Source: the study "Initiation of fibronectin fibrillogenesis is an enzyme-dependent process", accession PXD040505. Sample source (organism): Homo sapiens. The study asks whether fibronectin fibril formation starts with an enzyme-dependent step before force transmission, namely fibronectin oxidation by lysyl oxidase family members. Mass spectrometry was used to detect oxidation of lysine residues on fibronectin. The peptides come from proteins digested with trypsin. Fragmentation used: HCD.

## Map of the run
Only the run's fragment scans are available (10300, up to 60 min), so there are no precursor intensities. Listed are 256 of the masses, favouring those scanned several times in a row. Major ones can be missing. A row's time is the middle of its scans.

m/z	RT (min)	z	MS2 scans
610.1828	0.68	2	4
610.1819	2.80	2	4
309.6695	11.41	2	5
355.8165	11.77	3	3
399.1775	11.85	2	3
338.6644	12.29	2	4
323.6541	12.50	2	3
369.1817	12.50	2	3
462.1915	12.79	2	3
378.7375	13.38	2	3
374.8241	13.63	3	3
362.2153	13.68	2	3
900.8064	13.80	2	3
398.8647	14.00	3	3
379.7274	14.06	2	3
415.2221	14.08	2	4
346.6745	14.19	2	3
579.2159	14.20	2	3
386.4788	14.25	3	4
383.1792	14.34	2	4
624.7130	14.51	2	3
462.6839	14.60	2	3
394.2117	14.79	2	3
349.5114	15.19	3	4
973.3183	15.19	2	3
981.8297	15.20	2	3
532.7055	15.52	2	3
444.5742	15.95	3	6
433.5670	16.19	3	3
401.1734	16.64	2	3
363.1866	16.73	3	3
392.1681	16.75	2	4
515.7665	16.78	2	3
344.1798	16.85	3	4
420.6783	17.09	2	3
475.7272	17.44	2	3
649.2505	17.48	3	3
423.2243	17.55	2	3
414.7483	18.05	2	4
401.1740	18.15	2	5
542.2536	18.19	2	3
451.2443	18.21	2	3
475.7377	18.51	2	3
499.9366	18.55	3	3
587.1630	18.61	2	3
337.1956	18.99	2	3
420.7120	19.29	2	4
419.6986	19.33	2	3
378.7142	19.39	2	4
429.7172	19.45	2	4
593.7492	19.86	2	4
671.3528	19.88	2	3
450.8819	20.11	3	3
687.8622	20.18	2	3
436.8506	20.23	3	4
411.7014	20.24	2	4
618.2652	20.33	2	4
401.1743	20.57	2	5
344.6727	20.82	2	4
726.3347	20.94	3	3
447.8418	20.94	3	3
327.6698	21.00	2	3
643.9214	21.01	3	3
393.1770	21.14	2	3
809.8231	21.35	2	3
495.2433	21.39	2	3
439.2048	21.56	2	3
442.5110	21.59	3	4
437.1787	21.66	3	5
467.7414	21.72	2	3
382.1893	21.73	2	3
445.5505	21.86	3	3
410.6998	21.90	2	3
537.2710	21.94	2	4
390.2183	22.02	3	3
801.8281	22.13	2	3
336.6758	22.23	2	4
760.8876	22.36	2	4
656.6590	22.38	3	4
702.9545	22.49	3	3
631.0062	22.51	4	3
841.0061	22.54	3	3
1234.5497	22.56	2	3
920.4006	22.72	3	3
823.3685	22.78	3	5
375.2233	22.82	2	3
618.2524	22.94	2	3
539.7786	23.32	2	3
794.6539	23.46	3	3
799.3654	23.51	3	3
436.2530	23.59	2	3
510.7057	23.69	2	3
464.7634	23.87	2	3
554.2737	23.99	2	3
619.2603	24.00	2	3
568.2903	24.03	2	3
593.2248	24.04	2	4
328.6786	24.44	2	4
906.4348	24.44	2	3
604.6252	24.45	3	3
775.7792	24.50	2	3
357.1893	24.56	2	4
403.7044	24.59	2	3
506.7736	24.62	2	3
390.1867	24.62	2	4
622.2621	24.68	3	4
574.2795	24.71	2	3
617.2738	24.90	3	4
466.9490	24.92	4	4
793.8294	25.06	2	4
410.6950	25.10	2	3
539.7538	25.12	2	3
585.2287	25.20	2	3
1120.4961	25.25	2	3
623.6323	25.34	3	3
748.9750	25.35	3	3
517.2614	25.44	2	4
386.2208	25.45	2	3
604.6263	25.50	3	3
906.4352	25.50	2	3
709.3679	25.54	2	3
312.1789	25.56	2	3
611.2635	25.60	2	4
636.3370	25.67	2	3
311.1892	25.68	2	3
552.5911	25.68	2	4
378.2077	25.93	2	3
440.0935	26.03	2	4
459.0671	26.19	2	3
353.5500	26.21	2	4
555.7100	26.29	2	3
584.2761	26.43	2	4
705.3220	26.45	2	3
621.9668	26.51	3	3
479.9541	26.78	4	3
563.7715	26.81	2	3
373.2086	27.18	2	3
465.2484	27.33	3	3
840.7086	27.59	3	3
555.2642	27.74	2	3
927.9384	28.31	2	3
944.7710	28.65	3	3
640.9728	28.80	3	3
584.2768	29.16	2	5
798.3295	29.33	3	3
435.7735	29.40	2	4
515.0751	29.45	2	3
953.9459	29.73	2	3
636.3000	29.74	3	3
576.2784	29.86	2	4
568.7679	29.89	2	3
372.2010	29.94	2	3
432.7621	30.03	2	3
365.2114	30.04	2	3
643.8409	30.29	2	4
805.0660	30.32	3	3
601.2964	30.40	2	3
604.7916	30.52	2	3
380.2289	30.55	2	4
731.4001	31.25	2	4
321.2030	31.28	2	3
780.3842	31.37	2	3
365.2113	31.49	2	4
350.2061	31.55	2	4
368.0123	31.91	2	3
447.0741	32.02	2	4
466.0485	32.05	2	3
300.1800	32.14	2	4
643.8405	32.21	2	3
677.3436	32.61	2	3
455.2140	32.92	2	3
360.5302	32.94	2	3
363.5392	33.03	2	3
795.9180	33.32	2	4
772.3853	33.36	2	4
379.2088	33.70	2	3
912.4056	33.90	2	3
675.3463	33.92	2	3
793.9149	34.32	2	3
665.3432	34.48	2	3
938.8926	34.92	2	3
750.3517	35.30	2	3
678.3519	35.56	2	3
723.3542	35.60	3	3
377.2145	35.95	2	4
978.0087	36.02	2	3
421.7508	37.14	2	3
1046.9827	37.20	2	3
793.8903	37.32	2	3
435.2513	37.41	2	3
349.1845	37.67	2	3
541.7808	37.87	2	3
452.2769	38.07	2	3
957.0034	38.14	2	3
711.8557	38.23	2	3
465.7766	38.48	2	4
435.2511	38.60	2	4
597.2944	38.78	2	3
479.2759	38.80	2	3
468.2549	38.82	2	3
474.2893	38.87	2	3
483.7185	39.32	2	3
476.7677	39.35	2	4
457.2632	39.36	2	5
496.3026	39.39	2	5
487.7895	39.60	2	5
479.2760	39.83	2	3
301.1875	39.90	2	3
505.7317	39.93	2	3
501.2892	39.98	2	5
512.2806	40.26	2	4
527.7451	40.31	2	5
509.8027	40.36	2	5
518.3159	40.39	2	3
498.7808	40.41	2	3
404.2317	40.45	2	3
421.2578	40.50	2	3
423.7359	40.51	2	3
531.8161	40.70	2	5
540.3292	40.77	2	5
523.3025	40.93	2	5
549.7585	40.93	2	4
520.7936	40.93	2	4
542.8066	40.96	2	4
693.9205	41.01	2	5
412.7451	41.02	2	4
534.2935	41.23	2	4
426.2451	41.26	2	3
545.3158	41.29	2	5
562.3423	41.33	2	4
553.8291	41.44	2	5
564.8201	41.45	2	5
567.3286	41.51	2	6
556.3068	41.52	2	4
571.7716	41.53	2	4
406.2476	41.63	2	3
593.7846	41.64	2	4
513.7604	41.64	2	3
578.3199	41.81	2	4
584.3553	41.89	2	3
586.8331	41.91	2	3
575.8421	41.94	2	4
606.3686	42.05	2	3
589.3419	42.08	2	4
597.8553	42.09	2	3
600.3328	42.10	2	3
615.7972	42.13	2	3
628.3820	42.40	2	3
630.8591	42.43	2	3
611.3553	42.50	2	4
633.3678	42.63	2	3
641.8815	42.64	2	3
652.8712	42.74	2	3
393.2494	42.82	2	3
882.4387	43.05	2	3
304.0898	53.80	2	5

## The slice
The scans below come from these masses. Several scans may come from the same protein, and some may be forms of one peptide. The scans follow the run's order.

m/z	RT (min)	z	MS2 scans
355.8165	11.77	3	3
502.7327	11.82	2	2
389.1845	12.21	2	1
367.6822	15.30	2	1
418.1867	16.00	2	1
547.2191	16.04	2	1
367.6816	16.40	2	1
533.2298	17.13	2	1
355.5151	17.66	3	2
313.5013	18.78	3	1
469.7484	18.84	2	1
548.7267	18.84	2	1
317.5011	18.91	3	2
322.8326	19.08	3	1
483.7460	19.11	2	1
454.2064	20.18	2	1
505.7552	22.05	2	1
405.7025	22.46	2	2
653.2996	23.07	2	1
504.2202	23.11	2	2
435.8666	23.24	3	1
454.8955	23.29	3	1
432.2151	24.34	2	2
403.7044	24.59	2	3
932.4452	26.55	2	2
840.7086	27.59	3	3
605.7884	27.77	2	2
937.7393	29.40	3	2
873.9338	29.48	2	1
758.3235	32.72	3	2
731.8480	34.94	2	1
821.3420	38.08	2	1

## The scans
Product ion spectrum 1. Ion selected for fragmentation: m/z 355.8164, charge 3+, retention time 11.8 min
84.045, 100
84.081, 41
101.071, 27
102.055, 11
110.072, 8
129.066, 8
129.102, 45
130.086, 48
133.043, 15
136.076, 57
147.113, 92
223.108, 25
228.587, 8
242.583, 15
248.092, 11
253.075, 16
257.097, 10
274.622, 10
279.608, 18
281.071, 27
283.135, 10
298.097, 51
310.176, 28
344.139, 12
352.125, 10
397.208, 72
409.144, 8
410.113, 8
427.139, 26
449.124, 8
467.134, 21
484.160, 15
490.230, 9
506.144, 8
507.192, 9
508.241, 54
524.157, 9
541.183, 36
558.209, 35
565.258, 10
Fragment matches: 84.05 -> Imm-E-18, 84.08 -> Imm-K-17, 101.07 -> Imm-Q, 102.06 -> Imm-E, 110.07 -> Imm-H, 129.10 -> y1-18, 130.09 -> y1-17, 133.04 -> a1, 136.08 -> Imm-Y, 147.11 -> y1, 242.58 -> b4^2+, 283.14 -> y5-17^2+, 298.10 -> b2, 310.18 -> y2, 397.21 -> y3, 427.14 -> b3, 484.16 -> b4, 508.24 -> y4-17, 541.18 -> b5, 565.26 -> y5-17
Candidate: C(cam)HEGGQSYK
Posterior probability: 0.99
Protein: Fibronectin (FN1, P02751)

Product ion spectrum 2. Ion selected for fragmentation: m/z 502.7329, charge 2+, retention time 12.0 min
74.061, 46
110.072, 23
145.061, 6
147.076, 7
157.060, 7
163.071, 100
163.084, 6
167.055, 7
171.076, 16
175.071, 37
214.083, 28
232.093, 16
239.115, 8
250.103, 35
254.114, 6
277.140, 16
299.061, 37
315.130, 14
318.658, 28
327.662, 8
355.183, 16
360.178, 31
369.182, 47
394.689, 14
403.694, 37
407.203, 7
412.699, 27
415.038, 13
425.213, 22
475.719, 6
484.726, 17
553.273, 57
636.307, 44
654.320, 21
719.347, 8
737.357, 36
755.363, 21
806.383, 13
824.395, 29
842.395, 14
Fragment matches: 74.06 -> Imm-T, 110.07 -> Imm-H, 145.06 -> y2-18, 147.08 -> internal SS-28, 157.06 -> internal SS-18, 163.07 -> y2, 175.07 -> internal SS, 232.09 -> y3-18, 239.12 -> b2, 250.10 -> y3, 277.14 -> b5^2+, 318.66 -> b6-18^2+, 327.66 -> b6^2+, 369.18 -> b7-18^2+, 407.20 -> b4-18, 412.70 -> b8-18^2+, 425.21 -> b4, 553.27 -> b5, 636.31 -> b6-18, 654.32 -> b6, 737.36 -> b7-18, 755.36 -> b7, 824.40 -> b8-18, 842.40 -> b8
Candidate: HTSVQTTSSG
Posterior probability: 0.99
Protein: Fibronectin (FN1, P02751)

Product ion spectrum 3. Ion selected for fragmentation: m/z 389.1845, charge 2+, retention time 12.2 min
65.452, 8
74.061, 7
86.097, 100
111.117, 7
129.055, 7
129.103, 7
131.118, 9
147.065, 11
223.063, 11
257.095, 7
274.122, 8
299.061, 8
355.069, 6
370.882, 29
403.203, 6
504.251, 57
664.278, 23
Fragment matches: 74.06 -> Imm-T, 86.10 -> Imm-L/I, 274.12 -> b2, 403.20 -> y4, 504.25 -> y5, 664.28 -> y6
Candidate: IC(cam)TGNGR
Posterior probability: 0.95
Protein: Fibronectin (FN1, P02751)

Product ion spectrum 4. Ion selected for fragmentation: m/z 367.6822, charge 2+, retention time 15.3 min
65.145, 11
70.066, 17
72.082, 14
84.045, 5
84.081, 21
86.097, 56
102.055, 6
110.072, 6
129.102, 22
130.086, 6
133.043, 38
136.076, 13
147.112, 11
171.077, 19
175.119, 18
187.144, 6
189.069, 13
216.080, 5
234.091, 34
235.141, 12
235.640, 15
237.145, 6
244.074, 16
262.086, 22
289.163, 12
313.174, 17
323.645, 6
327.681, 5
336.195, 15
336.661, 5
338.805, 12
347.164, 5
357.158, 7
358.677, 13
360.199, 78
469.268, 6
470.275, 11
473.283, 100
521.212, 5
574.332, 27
Fragment matches: 86.10 -> Imm-L/I, 133.04 -> Imm-C(cam), 175.12 -> y1, 234.09 -> a2, 237.15 -> y5^2+, 244.07 -> b2-18, 262.09 -> b2, 357.16 -> b3-18, 358.68 -> prec-18^2+, 360.20 -> y4, 473.28 -> y5
Candidate: TC(cam)IGAGR
Posterior probability: 0.85
Also possible: other (prob. 0.15)
Protein: Fibronectin (FN1, P02751)

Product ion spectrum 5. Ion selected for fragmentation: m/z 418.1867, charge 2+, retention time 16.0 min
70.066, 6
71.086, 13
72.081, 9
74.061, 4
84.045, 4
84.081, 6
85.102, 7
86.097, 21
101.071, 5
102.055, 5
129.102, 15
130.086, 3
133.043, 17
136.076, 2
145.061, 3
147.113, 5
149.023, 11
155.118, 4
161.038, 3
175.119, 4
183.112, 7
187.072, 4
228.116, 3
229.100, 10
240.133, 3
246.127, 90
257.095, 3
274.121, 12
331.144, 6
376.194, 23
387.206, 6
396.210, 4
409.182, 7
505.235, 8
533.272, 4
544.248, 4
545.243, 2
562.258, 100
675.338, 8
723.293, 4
Fragment matches: 84.05 -> Imm-E-18, 86.10 -> Imm-L/I, 102.06 -> Imm-E, 133.04 -> a1, 145.06 -> internal GS, 175.12 -> y1, 187.07 -> internal GE, 246.13 -> a2, 274.12 -> b2, 331.14 -> b3, 376.19 -> y4, 409.18 -> prec-18^2+, 505.24 -> y5, 544.25 -> y6-18, 562.26 -> y6, 675.34 -> y7
Candidate: C(cam)LGEGSGR
Posterior probability: 0.99
Protein: Fibronectin (FN1, P02751)

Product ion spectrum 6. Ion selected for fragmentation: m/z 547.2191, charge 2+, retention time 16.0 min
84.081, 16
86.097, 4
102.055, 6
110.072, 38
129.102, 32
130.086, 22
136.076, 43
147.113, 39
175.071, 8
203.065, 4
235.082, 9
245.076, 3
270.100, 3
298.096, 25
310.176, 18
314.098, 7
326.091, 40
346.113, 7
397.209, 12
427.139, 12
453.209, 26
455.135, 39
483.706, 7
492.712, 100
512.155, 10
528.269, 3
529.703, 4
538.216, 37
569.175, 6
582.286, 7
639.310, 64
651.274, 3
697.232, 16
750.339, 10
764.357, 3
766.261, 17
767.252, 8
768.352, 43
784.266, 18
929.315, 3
Against scan 1, the neutral mass is about 28.00 Da heavier. Recurring here: that scan's y1, y2 and y3. Shifted by that mass: scan 1's b2 to 326.09, b3 to 455.14, b4 to 512.16, b5 to 569.18.
Fragment matches: 84.08 -> Imm-K-17, 102.06 -> Imm-E, 110.07 -> Imm-H, 129.10 -> y1-18, 130.09 -> y1-17, 136.08 -> Imm-Y, 147.11 -> y1, 298.10 -> a2, 310.18 -> y2, 326.09 -> b2, 397.21 -> y3, 427.14 -> a3, 453.21 -> y8^2+, 455.14 -> b3, 512.16 -> b4, 538.22 -> prec-18^2+, 569.18 -> b5, 582.29 -> y5, 639.31 -> y6, 697.23 -> b6, 750.34 -> y7-18, 766.26 -> b7-18, 768.35 -> y7, 784.27 -> b7, 929.32 -> b8-18
Candidate: (fo)-C(cam)HEGGQSYK
Posterior probability: 0.90
Protein: Fibronectin (FN1, P02751)

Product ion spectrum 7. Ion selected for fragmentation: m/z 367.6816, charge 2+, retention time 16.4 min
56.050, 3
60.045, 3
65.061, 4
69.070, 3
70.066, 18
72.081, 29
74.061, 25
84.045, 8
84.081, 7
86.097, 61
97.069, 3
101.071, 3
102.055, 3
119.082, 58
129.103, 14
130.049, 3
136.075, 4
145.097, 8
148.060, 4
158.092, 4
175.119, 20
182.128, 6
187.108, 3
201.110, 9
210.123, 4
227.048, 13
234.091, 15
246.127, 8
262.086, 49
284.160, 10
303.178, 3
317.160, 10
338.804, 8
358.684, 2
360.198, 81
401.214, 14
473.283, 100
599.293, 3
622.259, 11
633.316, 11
Same precursor as scan 4. Shared peaks include scan 4's b2, y1, y4 and y5.
Fragment matches: 74.06 -> a1, 86.10 -> Imm-L/I, 158.09 -> y1-17, 175.12 -> y1, 234.09 -> a2, 262.09 -> b2, 303.18 -> y3, 317.16 -> y6^2+, 358.68 -> prec-18^2+, 360.20 -> y4, 473.28 -> y5, 633.32 -> y6
Candidate: TC(cam)IGAGR
Posterior probability: 0.99
Protein: Fibronectin (FN1, P02751)

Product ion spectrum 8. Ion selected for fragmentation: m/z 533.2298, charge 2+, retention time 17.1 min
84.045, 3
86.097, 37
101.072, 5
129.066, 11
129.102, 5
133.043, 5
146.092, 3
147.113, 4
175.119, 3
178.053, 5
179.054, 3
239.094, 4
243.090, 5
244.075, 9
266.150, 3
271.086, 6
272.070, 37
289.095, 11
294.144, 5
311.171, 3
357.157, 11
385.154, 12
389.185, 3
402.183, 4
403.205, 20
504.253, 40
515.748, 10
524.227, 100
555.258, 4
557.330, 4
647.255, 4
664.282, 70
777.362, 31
Relative to scan 3, the neutral mass is about 288.09 Da heavier. Shared peaks include that scan's y4, y5 and y6.
Fragment matches: 84.05 -> Imm-Q-17, 86.10 -> Imm-L/I, 101.07 -> a1, 133.04 -> Imm-C(cam), 175.12 -> y1, 271.09 -> b2-18, 272.07 -> b2-17, 289.10 -> b2, 385.15 -> b3-17, 389.19 -> y7^2+, 402.18 -> b3, 403.21 -> y4, 504.25 -> y5, 524.23 -> prec-18^2+, 647.26 -> y6-17, 664.28 -> y6, 777.36 -> y7
Candidate: QC(cam)IC(cam)TGNGR
Posterior probability: 0.99
Protein: Fibronectin (FN1, P02751)

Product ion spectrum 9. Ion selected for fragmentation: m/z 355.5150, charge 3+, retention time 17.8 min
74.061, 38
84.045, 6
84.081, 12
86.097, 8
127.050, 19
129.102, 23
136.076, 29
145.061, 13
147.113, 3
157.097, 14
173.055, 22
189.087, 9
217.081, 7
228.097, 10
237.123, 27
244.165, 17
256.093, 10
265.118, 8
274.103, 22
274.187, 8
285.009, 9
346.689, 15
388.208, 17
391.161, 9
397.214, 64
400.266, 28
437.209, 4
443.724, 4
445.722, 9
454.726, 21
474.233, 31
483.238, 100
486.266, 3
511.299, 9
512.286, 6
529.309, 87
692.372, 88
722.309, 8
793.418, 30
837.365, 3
Fragment matches: 74.06 -> y1^2+, 84.05 -> Imm-E-18, 84.08 -> Imm-K-17, 129.10 -> a2, 136.08 -> Imm-Y, 145.06 -> internal GD-28, 147.11 -> y1, 157.10 -> b2, 173.06 -> internal GD, 189.09 -> internal DT-28, 217.08 -> internal DT, 237.12 -> internal TY-28, 244.17 -> y2, 256.09 -> internal GDT-18, 265.12 -> internal TY, 274.10 -> internal GDT, 346.69 -> y5^2+, 388.21 -> y6-18^2+, 397.21 -> y6^2+, 400.27 -> y3, 445.72 -> y7-18^2+, 454.73 -> y7^2+, 474.23 -> y8-18^2+, 483.24 -> y8^2+, 511.30 -> y4-18, 512.29 -> y4-17, 529.31 -> y4, 692.37 -> y5, 793.42 -> y6
Candidate: VGDTYERPK
Posterior probability: 0.99
Protein: Fibronectin (FN1, P02751)

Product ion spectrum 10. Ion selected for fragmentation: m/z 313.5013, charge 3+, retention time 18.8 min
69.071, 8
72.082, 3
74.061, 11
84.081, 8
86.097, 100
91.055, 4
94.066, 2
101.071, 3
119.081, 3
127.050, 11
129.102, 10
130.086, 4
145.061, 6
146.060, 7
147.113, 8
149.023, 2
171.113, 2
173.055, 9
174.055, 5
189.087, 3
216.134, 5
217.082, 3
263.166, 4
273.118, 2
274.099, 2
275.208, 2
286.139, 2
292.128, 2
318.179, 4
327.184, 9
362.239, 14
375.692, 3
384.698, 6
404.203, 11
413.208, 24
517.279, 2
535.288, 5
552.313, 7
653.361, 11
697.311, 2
Fragment matches: 74.06 -> y1^2+, 84.08 -> Imm-K-17, 86.10 -> Imm-L/I, 129.10 -> y1-18, 130.09 -> y1-17, 145.06 -> internal GD-28, 147.11 -> y1, 171.11 -> b2, 173.06 -> internal GD, 189.09 -> internal DT-28, 216.13 -> internal SK, 217.08 -> internal DT, 275.21 -> y2, 286.14 -> b3, 292.13 -> internal TW(kyn), 318.18 -> y5-18^2+, 327.18 -> y5^2+, 362.24 -> y3, 375.69 -> y6-18^2+, 384.70 -> y6^2+, 404.20 -> y7-18^2+, 413.21 -> y7^2+, 535.29 -> y4-17, 552.31 -> y4, 653.36 -> y5
Candidate: IGDTW(kyn)SKK
Posterior probability: 0.90
Protein: Fibronectin (FN1, P02751)

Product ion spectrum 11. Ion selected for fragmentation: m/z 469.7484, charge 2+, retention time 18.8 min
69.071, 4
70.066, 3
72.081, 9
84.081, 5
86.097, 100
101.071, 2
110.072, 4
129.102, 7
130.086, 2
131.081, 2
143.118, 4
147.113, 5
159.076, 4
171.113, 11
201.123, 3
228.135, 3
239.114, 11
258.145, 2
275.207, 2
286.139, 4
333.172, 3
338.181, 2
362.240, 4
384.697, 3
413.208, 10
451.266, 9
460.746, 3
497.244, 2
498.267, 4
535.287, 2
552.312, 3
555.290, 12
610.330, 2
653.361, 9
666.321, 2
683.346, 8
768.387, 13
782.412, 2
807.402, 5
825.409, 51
Same neutral mass as scan 10, at another charge and at about the same time. The peaks in common include scan 10's b3, y1, y2, y3, y4, y5, y6^2+ and y7^2+.
Fragment matches: 84.08 -> Imm-K-17, 86.10 -> Imm-L/I, 129.10 -> y1-18, 130.09 -> y1-17, 143.12 -> a2, 147.11 -> y1, 171.11 -> b2, 258.15 -> a3, 275.21 -> y2, 286.14 -> b3, 362.24 -> y3, 384.70 -> y6^2+, 413.21 -> y7^2+, 460.75 -> prec-18^2+, 535.29 -> y4-17, 552.31 -> y4, 653.36 -> y5, 768.39 -> y6, 807.40 -> y7-18, 825.41 -> y7
Candidate: IGDTW(kyn)SKK
Posterior probability: 0.90
Protein: Fibronectin (FN1, P02751)

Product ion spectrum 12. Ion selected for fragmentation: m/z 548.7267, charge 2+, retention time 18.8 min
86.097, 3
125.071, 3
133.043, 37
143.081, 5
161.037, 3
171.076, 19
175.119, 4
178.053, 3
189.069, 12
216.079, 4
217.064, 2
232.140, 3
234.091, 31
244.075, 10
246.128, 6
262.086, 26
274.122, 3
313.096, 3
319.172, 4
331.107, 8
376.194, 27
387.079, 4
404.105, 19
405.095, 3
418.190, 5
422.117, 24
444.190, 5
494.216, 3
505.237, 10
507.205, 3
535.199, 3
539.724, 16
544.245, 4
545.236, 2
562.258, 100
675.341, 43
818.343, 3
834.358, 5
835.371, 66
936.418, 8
Against scan 5, this peptide measures about 261.08 Da heavier. Shared peaks include that scan's y1, y4, y5, y6 and y7. Shifted by that mass: scan 5's b2 to 535.20 (b4 here).
Fragment matches: 86.10 -> Imm-L/I, 133.04 -> a1, 175.12 -> y1, 232.14 -> y2, 234.09 -> a2, 244.08 -> b2-18, 246.13 -> internal C(cam)L-28, 262.09 -> b2, 274.12 -> internal C(cam)L, 319.17 -> y3, 376.19 -> y4, 404.11 -> b3-18, 418.19 -> y8^2+, 422.12 -> b3, 505.24 -> y5, 507.21 -> a4, 535.20 -> b4, 539.72 -> prec-18^2+, 544.25 -> y6-18, 545.24 -> y6-17, 562.26 -> y6, 675.34 -> y7, 818.34 -> y8-17, 835.37 -> y8, 936.42 -> y9
Candidate: C(cam)TC(cam)LGEGSGR
Posterior probability: 0.99
Protein: Fibronectin (FN1, P02751)

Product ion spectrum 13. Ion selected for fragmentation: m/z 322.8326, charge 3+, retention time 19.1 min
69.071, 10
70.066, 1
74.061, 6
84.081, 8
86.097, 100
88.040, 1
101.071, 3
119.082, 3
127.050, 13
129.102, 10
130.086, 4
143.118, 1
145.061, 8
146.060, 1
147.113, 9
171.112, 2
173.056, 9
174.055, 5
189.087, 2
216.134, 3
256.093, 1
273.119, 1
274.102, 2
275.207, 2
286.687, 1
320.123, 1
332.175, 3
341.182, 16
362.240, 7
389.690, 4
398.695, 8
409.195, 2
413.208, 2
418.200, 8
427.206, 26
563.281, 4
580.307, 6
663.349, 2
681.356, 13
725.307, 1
Compared with scan 11, the neutral mass is about 27.99 Da heavier. Shared peaks include scan 11's b2, y1, y2 and y3. Moved by the same mass, divided by the ion's charge: scan 11's y4 to 580.31, y5 to 681.36, y6^2+ to 398.70, y7^2+ to 427.21.
Fragment matches: 74.06 -> y1^2+, 84.08 -> Imm-K-17, 86.10 -> Imm-L/I, 88.04 -> Imm-D, 129.10 -> y1-18, 130.09 -> y1-17, 143.12 -> a2, 145.06 -> internal GD-28, 147.11 -> y1, 171.11 -> b2, 173.06 -> internal GD, 216.13 -> internal SK, 256.09 -> internal GDT-18, 274.10 -> internal GDT, 275.21 -> y2, 320.12 -> internal TW(diox), 332.18 -> y5-18^2+, 341.18 -> y5^2+, 362.24 -> y3, 389.69 -> y6-18^2+, 398.70 -> y6^2+, 418.20 -> y7-18^2+, 427.21 -> y7^2+, 563.28 -> y4-17, 580.31 -> y4, 663.35 -> y5-18, 681.36 -> y5
Candidate: IGDTW(diox)SKK
Posterior probability: 0.90
Protein: Fibronectin (FN1, P02751)

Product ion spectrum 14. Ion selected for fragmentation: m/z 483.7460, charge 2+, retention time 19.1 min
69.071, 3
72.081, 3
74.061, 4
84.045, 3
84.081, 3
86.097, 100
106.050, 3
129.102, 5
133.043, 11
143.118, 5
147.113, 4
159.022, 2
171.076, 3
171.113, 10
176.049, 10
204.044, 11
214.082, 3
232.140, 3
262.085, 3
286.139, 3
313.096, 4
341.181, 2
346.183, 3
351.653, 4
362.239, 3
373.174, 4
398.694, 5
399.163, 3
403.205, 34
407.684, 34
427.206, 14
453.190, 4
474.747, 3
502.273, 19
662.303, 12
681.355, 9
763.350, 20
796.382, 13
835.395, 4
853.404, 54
Same neutral mass as scan 13, at another charge and at about the same time. The peaks in common include that scan's b2, y1, y3, y5, y5^2+, y6^2+ and y7^2+.
Fragment matches: 74.06 -> Imm-T, 84.08 -> Imm-K-17, 86.10 -> Imm-L/I, 129.10 -> y1-18, 143.12 -> a2, 147.11 -> y1, 171.11 -> b2, 286.14 -> b3, 341.18 -> y5^2+, 362.24 -> y3, 398.69 -> y6^2+, 427.21 -> y7^2+, 474.75 -> prec-18^2+, 681.36 -> y5, 796.38 -> y6, 835.40 -> y7-18, 853.40 -> y7
Candidate: IGDTW(diox)SKK
Posterior probability: 0.90
Protein: Fibronectin (FN1, P02751)

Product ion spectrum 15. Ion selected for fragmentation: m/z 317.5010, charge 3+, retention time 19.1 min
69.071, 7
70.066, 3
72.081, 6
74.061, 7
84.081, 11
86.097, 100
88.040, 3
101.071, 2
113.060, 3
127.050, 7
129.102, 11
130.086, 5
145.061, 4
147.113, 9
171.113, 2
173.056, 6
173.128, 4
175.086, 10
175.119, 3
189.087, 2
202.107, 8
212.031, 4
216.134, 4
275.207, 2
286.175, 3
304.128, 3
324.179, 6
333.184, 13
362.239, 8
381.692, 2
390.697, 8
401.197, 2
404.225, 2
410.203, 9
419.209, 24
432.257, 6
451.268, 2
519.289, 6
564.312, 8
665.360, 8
Relative to scan 11, this peptide measures about 12.00 Da heavier. Shared peaks include scan 11's b2, y1, y2 and y3. Moved by the same mass, divided by the ion's charge: that scan's y4 to 564.31, y5 to 665.36, y6^2+ to 390.70, y7^2+ to 419.21.
Fragment matches: 74.06 -> y1^2+, 84.08 -> Imm-K-17, 86.10 -> Imm-L/I, 88.04 -> Imm-D, 129.10 -> y1-18, 130.09 -> y1-17, 145.06 -> internal GD-28, 147.11 -> y1, 171.11 -> b2, 173.06 -> internal GD, 216.13 -> internal SK, 275.21 -> y2, 304.13 -> internal TW(ox), 324.18 -> y5-18^2+, 333.18 -> y5^2+, 362.24 -> y3, 381.69 -> y6-18^2+, 390.70 -> y6^2+, 410.20 -> y7-18^2+, 419.21 -> y7^2+, 564.31 -> y4, 665.36 -> y5
Candidate: IGDTW(ox)SKK
Posterior probability: 0.90
Protein: Fibronectin (FN1, P02751)

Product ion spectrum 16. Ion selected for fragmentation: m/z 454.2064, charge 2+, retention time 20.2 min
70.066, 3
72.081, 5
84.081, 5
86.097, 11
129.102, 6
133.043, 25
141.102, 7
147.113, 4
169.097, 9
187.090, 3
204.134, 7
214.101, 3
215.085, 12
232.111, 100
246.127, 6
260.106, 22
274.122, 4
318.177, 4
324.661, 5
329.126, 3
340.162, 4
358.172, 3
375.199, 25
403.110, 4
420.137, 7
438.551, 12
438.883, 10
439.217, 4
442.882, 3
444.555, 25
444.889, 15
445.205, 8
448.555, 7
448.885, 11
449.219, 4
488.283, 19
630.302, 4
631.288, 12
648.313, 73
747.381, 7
Fragment matches: 72.08 -> Imm-V, 84.08 -> Imm-K-17, 86.10 -> Imm-L/I, 129.10 -> y1-18, 133.04 -> a1, 147.11 -> y1, 204.13 -> y2, 232.11 -> a2, 246.13 -> internal C(cam)L-28, 260.11 -> b2, 274.12 -> internal C(cam)L, 318.18 -> y3, 324.66 -> y6^2+, 358.17 -> y4-17, 375.20 -> y4, 420.14 -> b3, 445.21 -> prec-18^2+, 488.28 -> y5, 631.29 -> y6-17, 648.31 -> y6, 747.38 -> y7
Candidate: C(cam)VC(cam)LGNGK
Posterior probability: 0.99
Protein: Fibronectin (FN1, P02751)

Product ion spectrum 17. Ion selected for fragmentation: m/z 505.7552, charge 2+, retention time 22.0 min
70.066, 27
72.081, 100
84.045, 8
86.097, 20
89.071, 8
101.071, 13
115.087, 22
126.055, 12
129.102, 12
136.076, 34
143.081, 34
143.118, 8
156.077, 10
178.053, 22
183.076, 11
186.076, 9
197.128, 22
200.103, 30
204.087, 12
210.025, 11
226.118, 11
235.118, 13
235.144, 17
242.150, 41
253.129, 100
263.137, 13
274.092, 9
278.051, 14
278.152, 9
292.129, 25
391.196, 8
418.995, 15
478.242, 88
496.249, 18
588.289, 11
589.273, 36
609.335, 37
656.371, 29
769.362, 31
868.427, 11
Fragment matches: 70.07 -> Imm-P, 72.08 -> Imm-V, 84.05 -> Imm-Q-17, 101.07 -> Imm-Q, 115.09 -> a2, 136.08 -> Imm-Y, 143.08 -> b2, 156.08 -> y1, 226.12 -> internal QP, 235.12 -> y2-18, 235.14 -> internal VY-28, 242.15 -> b3, 253.13 -> y2, 263.14 -> internal VY, 292.13 -> internal YQ, 391.20 -> internal VYQ, 478.24 -> y4, 589.27 -> y5-17, 769.36 -> y6, 868.43 -> y7
Candidate: AAVYQPQPH
Posterior probability: 0.99
Protein: Fibronectin (FN1, P02751)

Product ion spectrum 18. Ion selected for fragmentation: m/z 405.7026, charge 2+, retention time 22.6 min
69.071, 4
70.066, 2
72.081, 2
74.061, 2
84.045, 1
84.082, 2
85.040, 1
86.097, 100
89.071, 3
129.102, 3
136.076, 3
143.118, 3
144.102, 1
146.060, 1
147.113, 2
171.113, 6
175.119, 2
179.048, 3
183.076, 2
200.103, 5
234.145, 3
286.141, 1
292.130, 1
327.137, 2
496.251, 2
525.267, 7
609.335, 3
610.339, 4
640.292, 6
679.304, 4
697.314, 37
Against scan 10, this peptide measures about 128.09 Da lighter. Recurring here: scan 10's b2, b3 and y1. Shifted by that mass: scan 10's y3 to 234.15 (y2 here), y5 to 525.27 (y4 here).
Fragment matches: 74.06 -> Imm-T, 84.08 -> Imm-K-17, 86.10 -> Imm-L/I, 129.10 -> y1-18, 143.12 -> a2, 147.11 -> y1, 171.11 -> b2, 234.15 -> y2, 286.14 -> b3, 292.13 -> internal TW(kyn), 525.27 -> y4, 640.29 -> y5, 679.30 -> y6-18, 697.31 -> y6
Candidate: IGDTW(kyn)SK
Posterior probability: 0.90
Protein: Fibronectin (FN1, P02751)

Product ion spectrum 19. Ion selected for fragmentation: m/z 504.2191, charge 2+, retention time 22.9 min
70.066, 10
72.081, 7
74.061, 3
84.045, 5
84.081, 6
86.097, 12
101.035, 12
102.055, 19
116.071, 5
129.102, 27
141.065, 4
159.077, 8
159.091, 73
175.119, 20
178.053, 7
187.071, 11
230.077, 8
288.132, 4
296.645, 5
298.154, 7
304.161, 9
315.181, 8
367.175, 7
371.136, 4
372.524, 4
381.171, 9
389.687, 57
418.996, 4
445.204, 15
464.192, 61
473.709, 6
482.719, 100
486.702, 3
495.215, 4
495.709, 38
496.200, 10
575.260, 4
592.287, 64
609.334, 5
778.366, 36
Fragment matches: 84.05 -> Imm-E-18, 84.08 -> Imm-K-17, 101.04 -> b1, 102.06 -> Imm-E, 159.09 -> Imm-W, 175.12 -> y1, 230.08 -> b2, 288.13 -> y4-17^2+, 296.65 -> y4^2+, 304.16 -> y2, 315.18 -> internal WK, 381.17 -> y5-17^2+, 389.69 -> y5^2+, 445.20 -> y6-18^2+, 464.19 -> y3, 495.22 -> prec-18^2+, 495.71 -> prec-17^2+, 575.26 -> y4-17, 592.29 -> y4, 778.37 -> y5
Candidate: (carb)-GEWKC(cam)ER
Posterior probability: 0.85
Also possible: other (prob. 0.15)
Protein: Fibronectin (FN1, P02751)

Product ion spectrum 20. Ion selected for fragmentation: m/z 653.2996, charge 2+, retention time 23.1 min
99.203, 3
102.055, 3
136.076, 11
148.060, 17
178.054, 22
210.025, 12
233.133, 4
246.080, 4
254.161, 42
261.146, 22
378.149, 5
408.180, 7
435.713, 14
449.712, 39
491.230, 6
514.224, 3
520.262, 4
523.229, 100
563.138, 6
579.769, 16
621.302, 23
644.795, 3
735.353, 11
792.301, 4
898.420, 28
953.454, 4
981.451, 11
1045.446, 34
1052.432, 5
Fragment matches: 102.06 -> Imm-E, 136.08 -> Imm-Y, 148.06 -> y1, 254.16 -> b2, 261.15 -> y2, 408.18 -> y3, 449.71 -> b8^2+, 514.22 -> b9-18^2+, 520.26 -> b4, 523.23 -> b9^2+, 579.77 -> b10^2+, 621.30 -> prec-64^2+, 735.35 -> b7, 898.42 -> b8, 981.45 -> b9-64, 1045.45 -> b9, 1052.43 -> y9
Candidate: RPHETGGYM(ox)LE
Posterior probability: 0.99
Protein: Fibronectin (FN1, P02751)

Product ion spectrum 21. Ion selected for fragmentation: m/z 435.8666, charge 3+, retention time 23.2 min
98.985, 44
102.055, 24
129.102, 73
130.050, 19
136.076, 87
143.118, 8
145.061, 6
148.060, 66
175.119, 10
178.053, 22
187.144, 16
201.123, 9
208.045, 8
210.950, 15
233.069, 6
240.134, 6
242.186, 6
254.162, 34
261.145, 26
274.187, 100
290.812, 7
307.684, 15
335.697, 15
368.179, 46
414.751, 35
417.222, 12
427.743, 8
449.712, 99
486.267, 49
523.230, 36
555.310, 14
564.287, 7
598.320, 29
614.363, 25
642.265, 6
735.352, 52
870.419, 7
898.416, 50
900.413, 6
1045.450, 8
The same neutral mass as scan 20, in a different charge state and at about the same time. The peaks in common include scan 20's b2, b7, b8, b8^2+, b9, b9^2+, y1 and y2.
Fragment matches: 102.06 -> Imm-E, 130.05 -> y1-18, 136.08 -> Imm-Y, 148.06 -> y1, 254.16 -> b2, 261.15 -> y2, 368.18 -> b7^2+, 449.71 -> b8^2+, 523.23 -> b9^2+, 735.35 -> b7, 870.42 -> a8, 898.42 -> b8, 1045.45 -> b9
Candidate: RPHETGGYM(ox)LE
Posterior probability: 0.99
Protein: Fibronectin (FN1, P02751)

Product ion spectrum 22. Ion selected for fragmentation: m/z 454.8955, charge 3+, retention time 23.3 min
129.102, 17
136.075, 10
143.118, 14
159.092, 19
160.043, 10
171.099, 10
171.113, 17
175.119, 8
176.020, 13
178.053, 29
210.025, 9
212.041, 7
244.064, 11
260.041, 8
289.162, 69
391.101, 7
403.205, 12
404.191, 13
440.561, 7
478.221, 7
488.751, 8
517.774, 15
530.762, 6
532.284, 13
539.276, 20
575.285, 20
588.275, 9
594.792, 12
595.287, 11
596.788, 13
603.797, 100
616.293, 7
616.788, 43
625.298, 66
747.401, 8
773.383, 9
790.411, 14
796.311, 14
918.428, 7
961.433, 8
Relative to scan 14, the neutral mass is about 396.19 Da heavier. The peaks in common include that scan's b2. Moved by the same mass, divided by the ion's charge: that scan's y5^2+ to 539.28 (y8^2+ here), y6^2+ to 596.79 (y9^2+ here), y7^2+ to 625.30 (y10^2+ here).
Fragment matches: 143.12 -> a2, 159.09 -> Imm-W, 171.11 -> b2, 175.12 -> y1, 289.16 -> y2, 404.19 -> y3, 488.75 -> y7^2+, 530.76 -> y8-17^2+, 532.28 -> y4, 539.28 -> y8^2+, 588.28 -> y9-17^2+, 594.79 -> b10^2+, 596.79 -> y9^2+, 616.29 -> y10-18^2+, 616.79 -> y10-17^2+, 625.30 -> y10^2+, 773.38 -> y6-17, 790.41 -> y6
Candidate: IGDTWSK(carb)KDNR
Posterior probability: 0.60
Also possible: IGDTWSKK(carb)DNR (prob. 0.25); other (prob. 0.15)
These differ only in where the modification sits.
Protein: Fibronectin (FN1, P02751)

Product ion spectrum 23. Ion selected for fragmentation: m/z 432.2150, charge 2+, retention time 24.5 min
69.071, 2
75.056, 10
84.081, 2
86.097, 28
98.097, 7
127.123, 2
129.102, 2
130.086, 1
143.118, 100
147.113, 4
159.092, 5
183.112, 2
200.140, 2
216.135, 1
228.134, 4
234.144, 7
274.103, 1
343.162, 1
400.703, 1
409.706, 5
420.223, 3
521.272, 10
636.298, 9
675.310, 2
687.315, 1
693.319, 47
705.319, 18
Relative to scan 18, this peptide measures about 53.02 Da heavier. Shared peaks include scan 18's y1 and y2. Moved by the same mass: that scan's y5 to 693.32 (y6 here).
Fragment matches: 84.08 -> Imm-K-17, 86.10 -> Imm-L/I, 129.10 -> y1-18, 130.09 -> y1-17, 143.12 -> a1, 147.11 -> y1, 159.09 -> Imm-W, 200.14 -> a2, 216.14 -> y2-18, 228.13 -> b2, 234.14 -> y2, 274.10 -> internal GDT, 343.16 -> b3, 420.22 -> y3, 521.27 -> y4, 636.30 -> y5, 675.31 -> y6-18, 693.32 -> y6
Candidate: (cam)-IGDTWSK
Posterior probability: 0.85
Also possible: other (prob. 0.15)
Protein: Fibronectin (FN1, P02751)

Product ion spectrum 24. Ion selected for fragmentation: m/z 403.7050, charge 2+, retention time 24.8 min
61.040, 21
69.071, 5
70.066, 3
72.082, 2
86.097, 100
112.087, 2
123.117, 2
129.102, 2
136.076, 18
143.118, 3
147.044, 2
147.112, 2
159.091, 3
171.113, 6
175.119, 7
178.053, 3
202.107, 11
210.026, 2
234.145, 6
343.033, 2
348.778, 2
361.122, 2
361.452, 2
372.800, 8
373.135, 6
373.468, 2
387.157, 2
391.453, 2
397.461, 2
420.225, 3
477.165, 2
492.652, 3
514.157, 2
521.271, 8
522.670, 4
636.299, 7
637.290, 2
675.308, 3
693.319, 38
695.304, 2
Compared with scan 23, this peptide measures about 57.02 Da lighter. Shared peaks include scan 23's y1, y2, y3, y4, y5 and y6. Moved by the same mass: that scan's b2 to 171.11.
Fragment matches: 86.10 -> Imm-L/I, 129.10 -> y1-18, 143.12 -> a2, 147.11 -> y1, 159.09 -> Imm-W, 171.11 -> b2, 234.15 -> y2, 420.23 -> y3, 521.27 -> y4, 636.30 -> y5, 675.31 -> y6-18, 693.32 -> y6
Candidate: IGDTWSK
Posterior probability: 0.98
Protein: Fibronectin (FN1, P02751)

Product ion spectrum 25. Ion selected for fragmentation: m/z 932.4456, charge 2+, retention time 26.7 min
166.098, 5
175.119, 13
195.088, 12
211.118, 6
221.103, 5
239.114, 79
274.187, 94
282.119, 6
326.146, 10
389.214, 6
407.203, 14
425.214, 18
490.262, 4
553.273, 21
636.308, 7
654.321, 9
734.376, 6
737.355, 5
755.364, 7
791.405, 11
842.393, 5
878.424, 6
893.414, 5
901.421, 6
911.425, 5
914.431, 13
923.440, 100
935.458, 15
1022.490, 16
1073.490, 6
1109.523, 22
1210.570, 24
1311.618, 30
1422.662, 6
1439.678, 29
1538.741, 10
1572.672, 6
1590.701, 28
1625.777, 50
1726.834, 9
Against scan 2, the neutral mass is about 859.43 Da heavier. The peaks in common include that scan's b2, b4, b5, b6, b7 and b8. Moved by the same mass: that scan's y2 to 1022.49 (y10 here), y3 to 1109.52 (y11 here).
Fragment matches: 175.12 -> y1, 211.12 -> a2, 221.10 -> b2-18, 239.11 -> b2, 274.19 -> y2, 326.15 -> b3, 389.21 -> y3, 407.20 -> b4-18, 425.21 -> b4, 490.26 -> y4, 553.27 -> b5, 636.31 -> b6-18, 654.32 -> b6, 734.38 -> y6, 737.36 -> b7-18, 755.36 -> b7, 791.41 -> y7, 842.39 -> b8, 911.43 -> b9-18, 923.44 -> prec-18^2+, 935.46 -> y9, 1022.49 -> y10, 1073.49 -> b11, 1109.52 -> y11, 1210.57 -> y12, 1311.62 -> y13, 1439.68 -> y14, 1538.74 -> y15, 1590.70 -> b16, 1625.78 -> y16, 1726.83 -> y17
Candidate: HTSVQTTSSGSGPFTDVR
Posterior probability: 0.99
Protein: Fibronectin (FN1, P02751)

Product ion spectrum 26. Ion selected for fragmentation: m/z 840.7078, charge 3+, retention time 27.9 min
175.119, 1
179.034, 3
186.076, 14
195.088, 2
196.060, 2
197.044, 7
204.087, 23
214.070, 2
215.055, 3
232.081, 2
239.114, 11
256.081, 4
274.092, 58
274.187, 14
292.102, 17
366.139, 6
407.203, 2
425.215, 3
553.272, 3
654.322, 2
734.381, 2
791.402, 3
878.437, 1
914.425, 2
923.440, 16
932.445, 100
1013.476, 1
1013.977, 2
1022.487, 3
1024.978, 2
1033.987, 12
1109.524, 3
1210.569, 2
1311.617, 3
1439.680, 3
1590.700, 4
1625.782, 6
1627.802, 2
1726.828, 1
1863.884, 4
Fragment matches: 175.12 -> y1, 186.08 -> oxonium HexNAc-H2O, 204.09 -> oxonium HexNAc, 239.11 -> b2, 274.09 -> oxonium NeuAc-H2O, 274.19 -> y2, 292.10 -> oxonium NeuAc, 366.14 -> oxonium HexHexNAc, 407.20 -> b4-18, 425.22 -> b4, 553.27 -> b5, 654.32 -> b6, 734.38 -> y6, 791.40 -> y7, 878.44 -> y8, 932.45 -> Y0^2+, 1022.49 -> y10, 1033.99 -> Y1^2+, 1109.52 -> y11, 1210.57 -> y12, 1311.62 -> y13, 1439.68 -> y14, 1590.70 -> b16, 1625.78 -> y16, 1726.83 -> y17, 1863.88 -> Y0
Candidate: HTSVQTTSSGSGPFTDVR with O-linked sugar of composition HexNAc1Hex1NeuAc1 (+656.228 Da); the site is not settled
Posterior probability: 0.90
Protein: Fibronectin (FN1, P02751)

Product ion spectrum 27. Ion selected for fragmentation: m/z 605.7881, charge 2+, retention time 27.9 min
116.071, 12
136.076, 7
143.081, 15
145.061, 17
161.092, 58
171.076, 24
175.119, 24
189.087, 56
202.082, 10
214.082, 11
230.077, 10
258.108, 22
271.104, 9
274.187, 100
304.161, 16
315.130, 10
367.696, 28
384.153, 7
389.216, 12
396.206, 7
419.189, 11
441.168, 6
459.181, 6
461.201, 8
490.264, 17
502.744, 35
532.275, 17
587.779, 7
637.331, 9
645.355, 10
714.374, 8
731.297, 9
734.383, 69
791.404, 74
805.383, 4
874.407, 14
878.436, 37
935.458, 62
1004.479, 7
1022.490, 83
Against scan 25, this peptide measures about 653.32 Da lighter. Recurring here: scan 25's y1, y2, y3, y4, y6, y7, y9 and y10.
Fragment matches: 145.06 -> internal SG, 161.09 -> a2, 171.08 -> b2-18, 175.12 -> y1, 189.09 -> b2, 202.08 -> internal GSG, 258.11 -> b3-18, 274.19 -> y2, 315.13 -> b4-18, 367.70 -> y6^2+, 389.22 -> y3, 396.21 -> y7^2+, 459.18 -> b6-18, 461.20 -> internal PFTD, 490.26 -> y4, 502.74 -> y10-18^2+, 637.33 -> y5, 734.38 -> y6, 791.40 -> y7, 878.44 -> y8, 935.46 -> y9, 1004.48 -> y10-18, 1022.49 -> y10
Candidate: TSSGSGPFTDVR
Posterior probability: 0.99
Protein: Fibronectin (FN1, P02751)

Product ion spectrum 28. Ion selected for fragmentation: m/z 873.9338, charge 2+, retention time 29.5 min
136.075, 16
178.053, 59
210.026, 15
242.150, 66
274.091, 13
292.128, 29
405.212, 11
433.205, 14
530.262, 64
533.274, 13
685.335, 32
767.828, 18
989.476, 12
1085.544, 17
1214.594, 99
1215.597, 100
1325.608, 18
Against scan 17, the neutral mass is about 736.36 Da heavier. Shared peaks include scan 17's b3. Shifted by that mass: scan 17's y2 to 989.48 (y9 here), y4 to 1214.59 (y11 here).
Fragment matches: 136.08 -> Imm-Y, 242.15 -> b3, 292.13 -> internal YQ, 405.21 -> b4, 433.21 -> y4, 530.26 -> y5, 533.27 -> b5, 989.48 -> y9, 1214.59 -> y11, 1215.60 -> y11 isotope, 1325.61 -> y12-17
Candidate: AAVYQPQPHPQPPPYG
Posterior probability: 0.90
Protein: Fibronectin (FN1, P02751)

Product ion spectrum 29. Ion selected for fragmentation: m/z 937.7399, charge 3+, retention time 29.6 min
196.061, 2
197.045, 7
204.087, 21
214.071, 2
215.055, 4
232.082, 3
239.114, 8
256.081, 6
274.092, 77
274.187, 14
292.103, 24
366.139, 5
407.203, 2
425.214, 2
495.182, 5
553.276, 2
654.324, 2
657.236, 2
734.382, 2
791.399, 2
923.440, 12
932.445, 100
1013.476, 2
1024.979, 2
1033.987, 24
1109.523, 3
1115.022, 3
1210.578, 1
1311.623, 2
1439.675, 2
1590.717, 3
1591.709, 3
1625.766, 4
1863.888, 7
Fragment matches: 204.09 -> oxonium HexNAc, 239.11 -> b2, 274.09 -> oxonium NeuAc-H2O, 274.19 -> y2, 292.10 -> oxonium NeuAc, 366.14 -> oxonium HexHexNAc, 407.20 -> b4-18, 425.21 -> b4, 553.28 -> b5, 654.32 -> b6, 657.24 -> oxonium HexHexNAcNeuAc, 734.38 -> y6, 791.40 -> y7, 932.45 -> Y0^2+, 1033.99 -> Y1^2+, 1109.52 -> y11, 1210.58 -> y12, 1311.62 -> y13, 1439.68 -> y14, 1590.72 -> b16, 1591.71 -> b16 isotope, 1625.77 -> y16, 1863.89 -> Y0
Candidate: HTSVQTTSSGSGPFTDVR, carrying O-linked sugar of composition HexNAc1Hex1NeuAc2 (+947.323 Da) at an undetermined site
Posterior probability: 0.90
Protein: Fibronectin (FN1, P02751)

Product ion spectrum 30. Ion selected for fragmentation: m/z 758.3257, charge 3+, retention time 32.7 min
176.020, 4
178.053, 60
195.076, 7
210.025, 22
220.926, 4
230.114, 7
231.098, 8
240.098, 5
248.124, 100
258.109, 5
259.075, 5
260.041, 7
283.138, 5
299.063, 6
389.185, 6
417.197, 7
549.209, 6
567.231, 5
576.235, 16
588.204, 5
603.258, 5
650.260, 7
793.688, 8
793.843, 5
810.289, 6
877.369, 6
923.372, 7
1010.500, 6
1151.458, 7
Fragment matches: 230.11 -> y2-18, 231.10 -> y2-17, 240.10 -> internal QE-18, 248.12 -> y2, 258.11 -> internal QE, 259.08 -> b2-17, 389.19 -> b3, 549.21 -> b4, 650.26 -> b5, 810.29 -> b6, 923.37 -> b7, 1151.46 -> b10
Candidate: QM(ox)LC(cam)TC(cam)LGNGVSC(cam)QETAVTQ
Posterior probability: 0.90
Protein: Fibronectin (FN1, P02751)

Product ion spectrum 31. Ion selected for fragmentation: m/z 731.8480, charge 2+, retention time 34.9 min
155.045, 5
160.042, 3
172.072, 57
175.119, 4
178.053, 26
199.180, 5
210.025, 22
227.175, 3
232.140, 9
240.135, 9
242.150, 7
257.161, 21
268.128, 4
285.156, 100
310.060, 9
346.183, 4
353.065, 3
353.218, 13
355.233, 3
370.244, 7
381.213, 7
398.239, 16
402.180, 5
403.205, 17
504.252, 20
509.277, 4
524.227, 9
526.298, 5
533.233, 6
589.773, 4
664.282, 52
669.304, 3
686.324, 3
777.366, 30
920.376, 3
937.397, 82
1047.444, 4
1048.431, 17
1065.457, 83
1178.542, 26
Compared with scan 8, this peptide measures about 397.24 Da heavier. Recurring here: scan 8's y1, y4, y5, y6 and y7. Shifted by that mass: scan 8's b2 to 686.32 (b6 here).
Fragment matches: 155.05 -> b2-17, 172.07 -> b2, 175.12 -> y1, 199.18 -> internal LL-28, 227.18 -> internal LL, 232.14 -> y2, 242.15 -> internal LQ, 257.16 -> a3, 268.13 -> b3-17, 285.16 -> b3, 346.18 -> y3, 355.23 -> internal LLQ, 370.24 -> a4, 381.21 -> b4-17, 398.24 -> b4, 402.18 -> internal LQC(cam), 403.21 -> y4, 504.25 -> y5, 524.23 -> y9-18^2+, 526.30 -> b5, 533.23 -> y9^2+, 589.77 -> y10^2+, 664.28 -> y6, 669.30 -> b6-17, 686.32 -> b6, 777.37 -> y7, 920.38 -> y8-17, 937.40 -> y8, 1047.44 -> y9-18, 1048.43 -> y9-17, 1065.46 -> y9, 1178.54 -> y10
Candidate: GNLLQC(cam)IC(cam)TGNGR
Posterior probability: 0.99
Protein: Fibronectin (FN1, P02751)

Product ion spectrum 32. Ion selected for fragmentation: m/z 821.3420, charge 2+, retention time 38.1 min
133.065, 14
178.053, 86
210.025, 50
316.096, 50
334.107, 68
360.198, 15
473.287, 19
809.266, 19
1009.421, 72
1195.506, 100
Fragment matches: 316.10 -> b3-18, 334.11 -> b3, 360.20 -> y4, 473.29 -> y5, 1009.42 -> y9, 1195.51 -> y10
Candidate: DSMIWDC(cam)TC(cam)IGAGR
Posterior probability: 0.90
Protein: Fibronectin (FN1, P02751)

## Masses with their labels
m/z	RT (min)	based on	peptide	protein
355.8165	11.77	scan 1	C(cam)HEGGQSYK	FN1
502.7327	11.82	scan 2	HTSVQTTSSG	FN1
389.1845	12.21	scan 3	IC(cam)TGNGR	FN1
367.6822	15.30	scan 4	TC(cam)IGAGR	FN1
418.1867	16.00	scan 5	C(cam)LGEGSGR	FN1
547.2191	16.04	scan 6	(fo)-C(cam)HEGGQSYK	FN1
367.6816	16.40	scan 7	TC(cam)IGAGR	FN1
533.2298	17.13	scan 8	QC(cam)IC(cam)TGNGR	FN1
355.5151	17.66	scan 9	VGDTYERPK	FN1
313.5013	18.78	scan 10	IGDTW(kyn)SKK	FN1
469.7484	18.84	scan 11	IGDTW(kyn)SKK	FN1
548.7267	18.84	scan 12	C(cam)TC(cam)LGEGSGR	FN1
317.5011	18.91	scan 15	IGDTW(ox)SKK	FN1
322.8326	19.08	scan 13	IGDTW(diox)SKK	FN1
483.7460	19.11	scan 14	IGDTW(diox)SKK	FN1
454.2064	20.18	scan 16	C(cam)VC(cam)LGNGK	FN1
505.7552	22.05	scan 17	AAVYQPQPH	FN1
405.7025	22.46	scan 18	IGDTW(kyn)SK	FN1
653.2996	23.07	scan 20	RPHETGGYM(ox)LE	FN1
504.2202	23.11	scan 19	(carb)-GEWKC(cam)ER	FN1
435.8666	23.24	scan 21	RPHETGGYM(ox)LE	FN1
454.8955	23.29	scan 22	IGDTWSK(carb)KDNR (site uncertain)	FN1
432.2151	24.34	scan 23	(cam)-IGDTWSK	FN1
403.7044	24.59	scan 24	IGDTWSK	FN1
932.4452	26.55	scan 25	HTSVQTTSSGSGPFTDVR	FN1
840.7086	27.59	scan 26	HTSVQTTSSGSGPFTDVR and O-linked sugar of composition HexNAc1Hex1NeuAc1 (+656.228 Da), position not fixed by the fragments	FN1
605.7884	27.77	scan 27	TSSGSGPFTDVR	FN1
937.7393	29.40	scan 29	HTSVQTTSSGSGPFTDVR, carrying O-linked sugar of composition HexNAc1Hex1NeuAc2 (+947.323 Da) at an undetermined site	FN1
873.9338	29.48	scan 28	AAVYQPQPHPQPPPYG	FN1
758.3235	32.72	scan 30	QM(ox)LC(cam)TC(cam)LGNGVSC(cam)QETAVTQ	FN1
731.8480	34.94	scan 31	GNLLQC(cam)IC(cam)TGNGR	FN1
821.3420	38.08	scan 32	DSMIWDC(cam)TC(cam)IGAGR	FN1

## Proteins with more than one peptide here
- Scans 1, 2, 3, 4, 5, 6, 7, 8, 9, 10, 11, 12, 13, 14, 15, 16, 17, 18, 19, 20, 21, 22, 23, 24, 25, 26, 27, 28, 29, 30, 31 and 32: 21 peptides of Fibronectin (FN1, P02751). These scans cover residues 108-130, 141-149, 156-174, 213-222, 242-306 and 330-349 of its 2477 residues.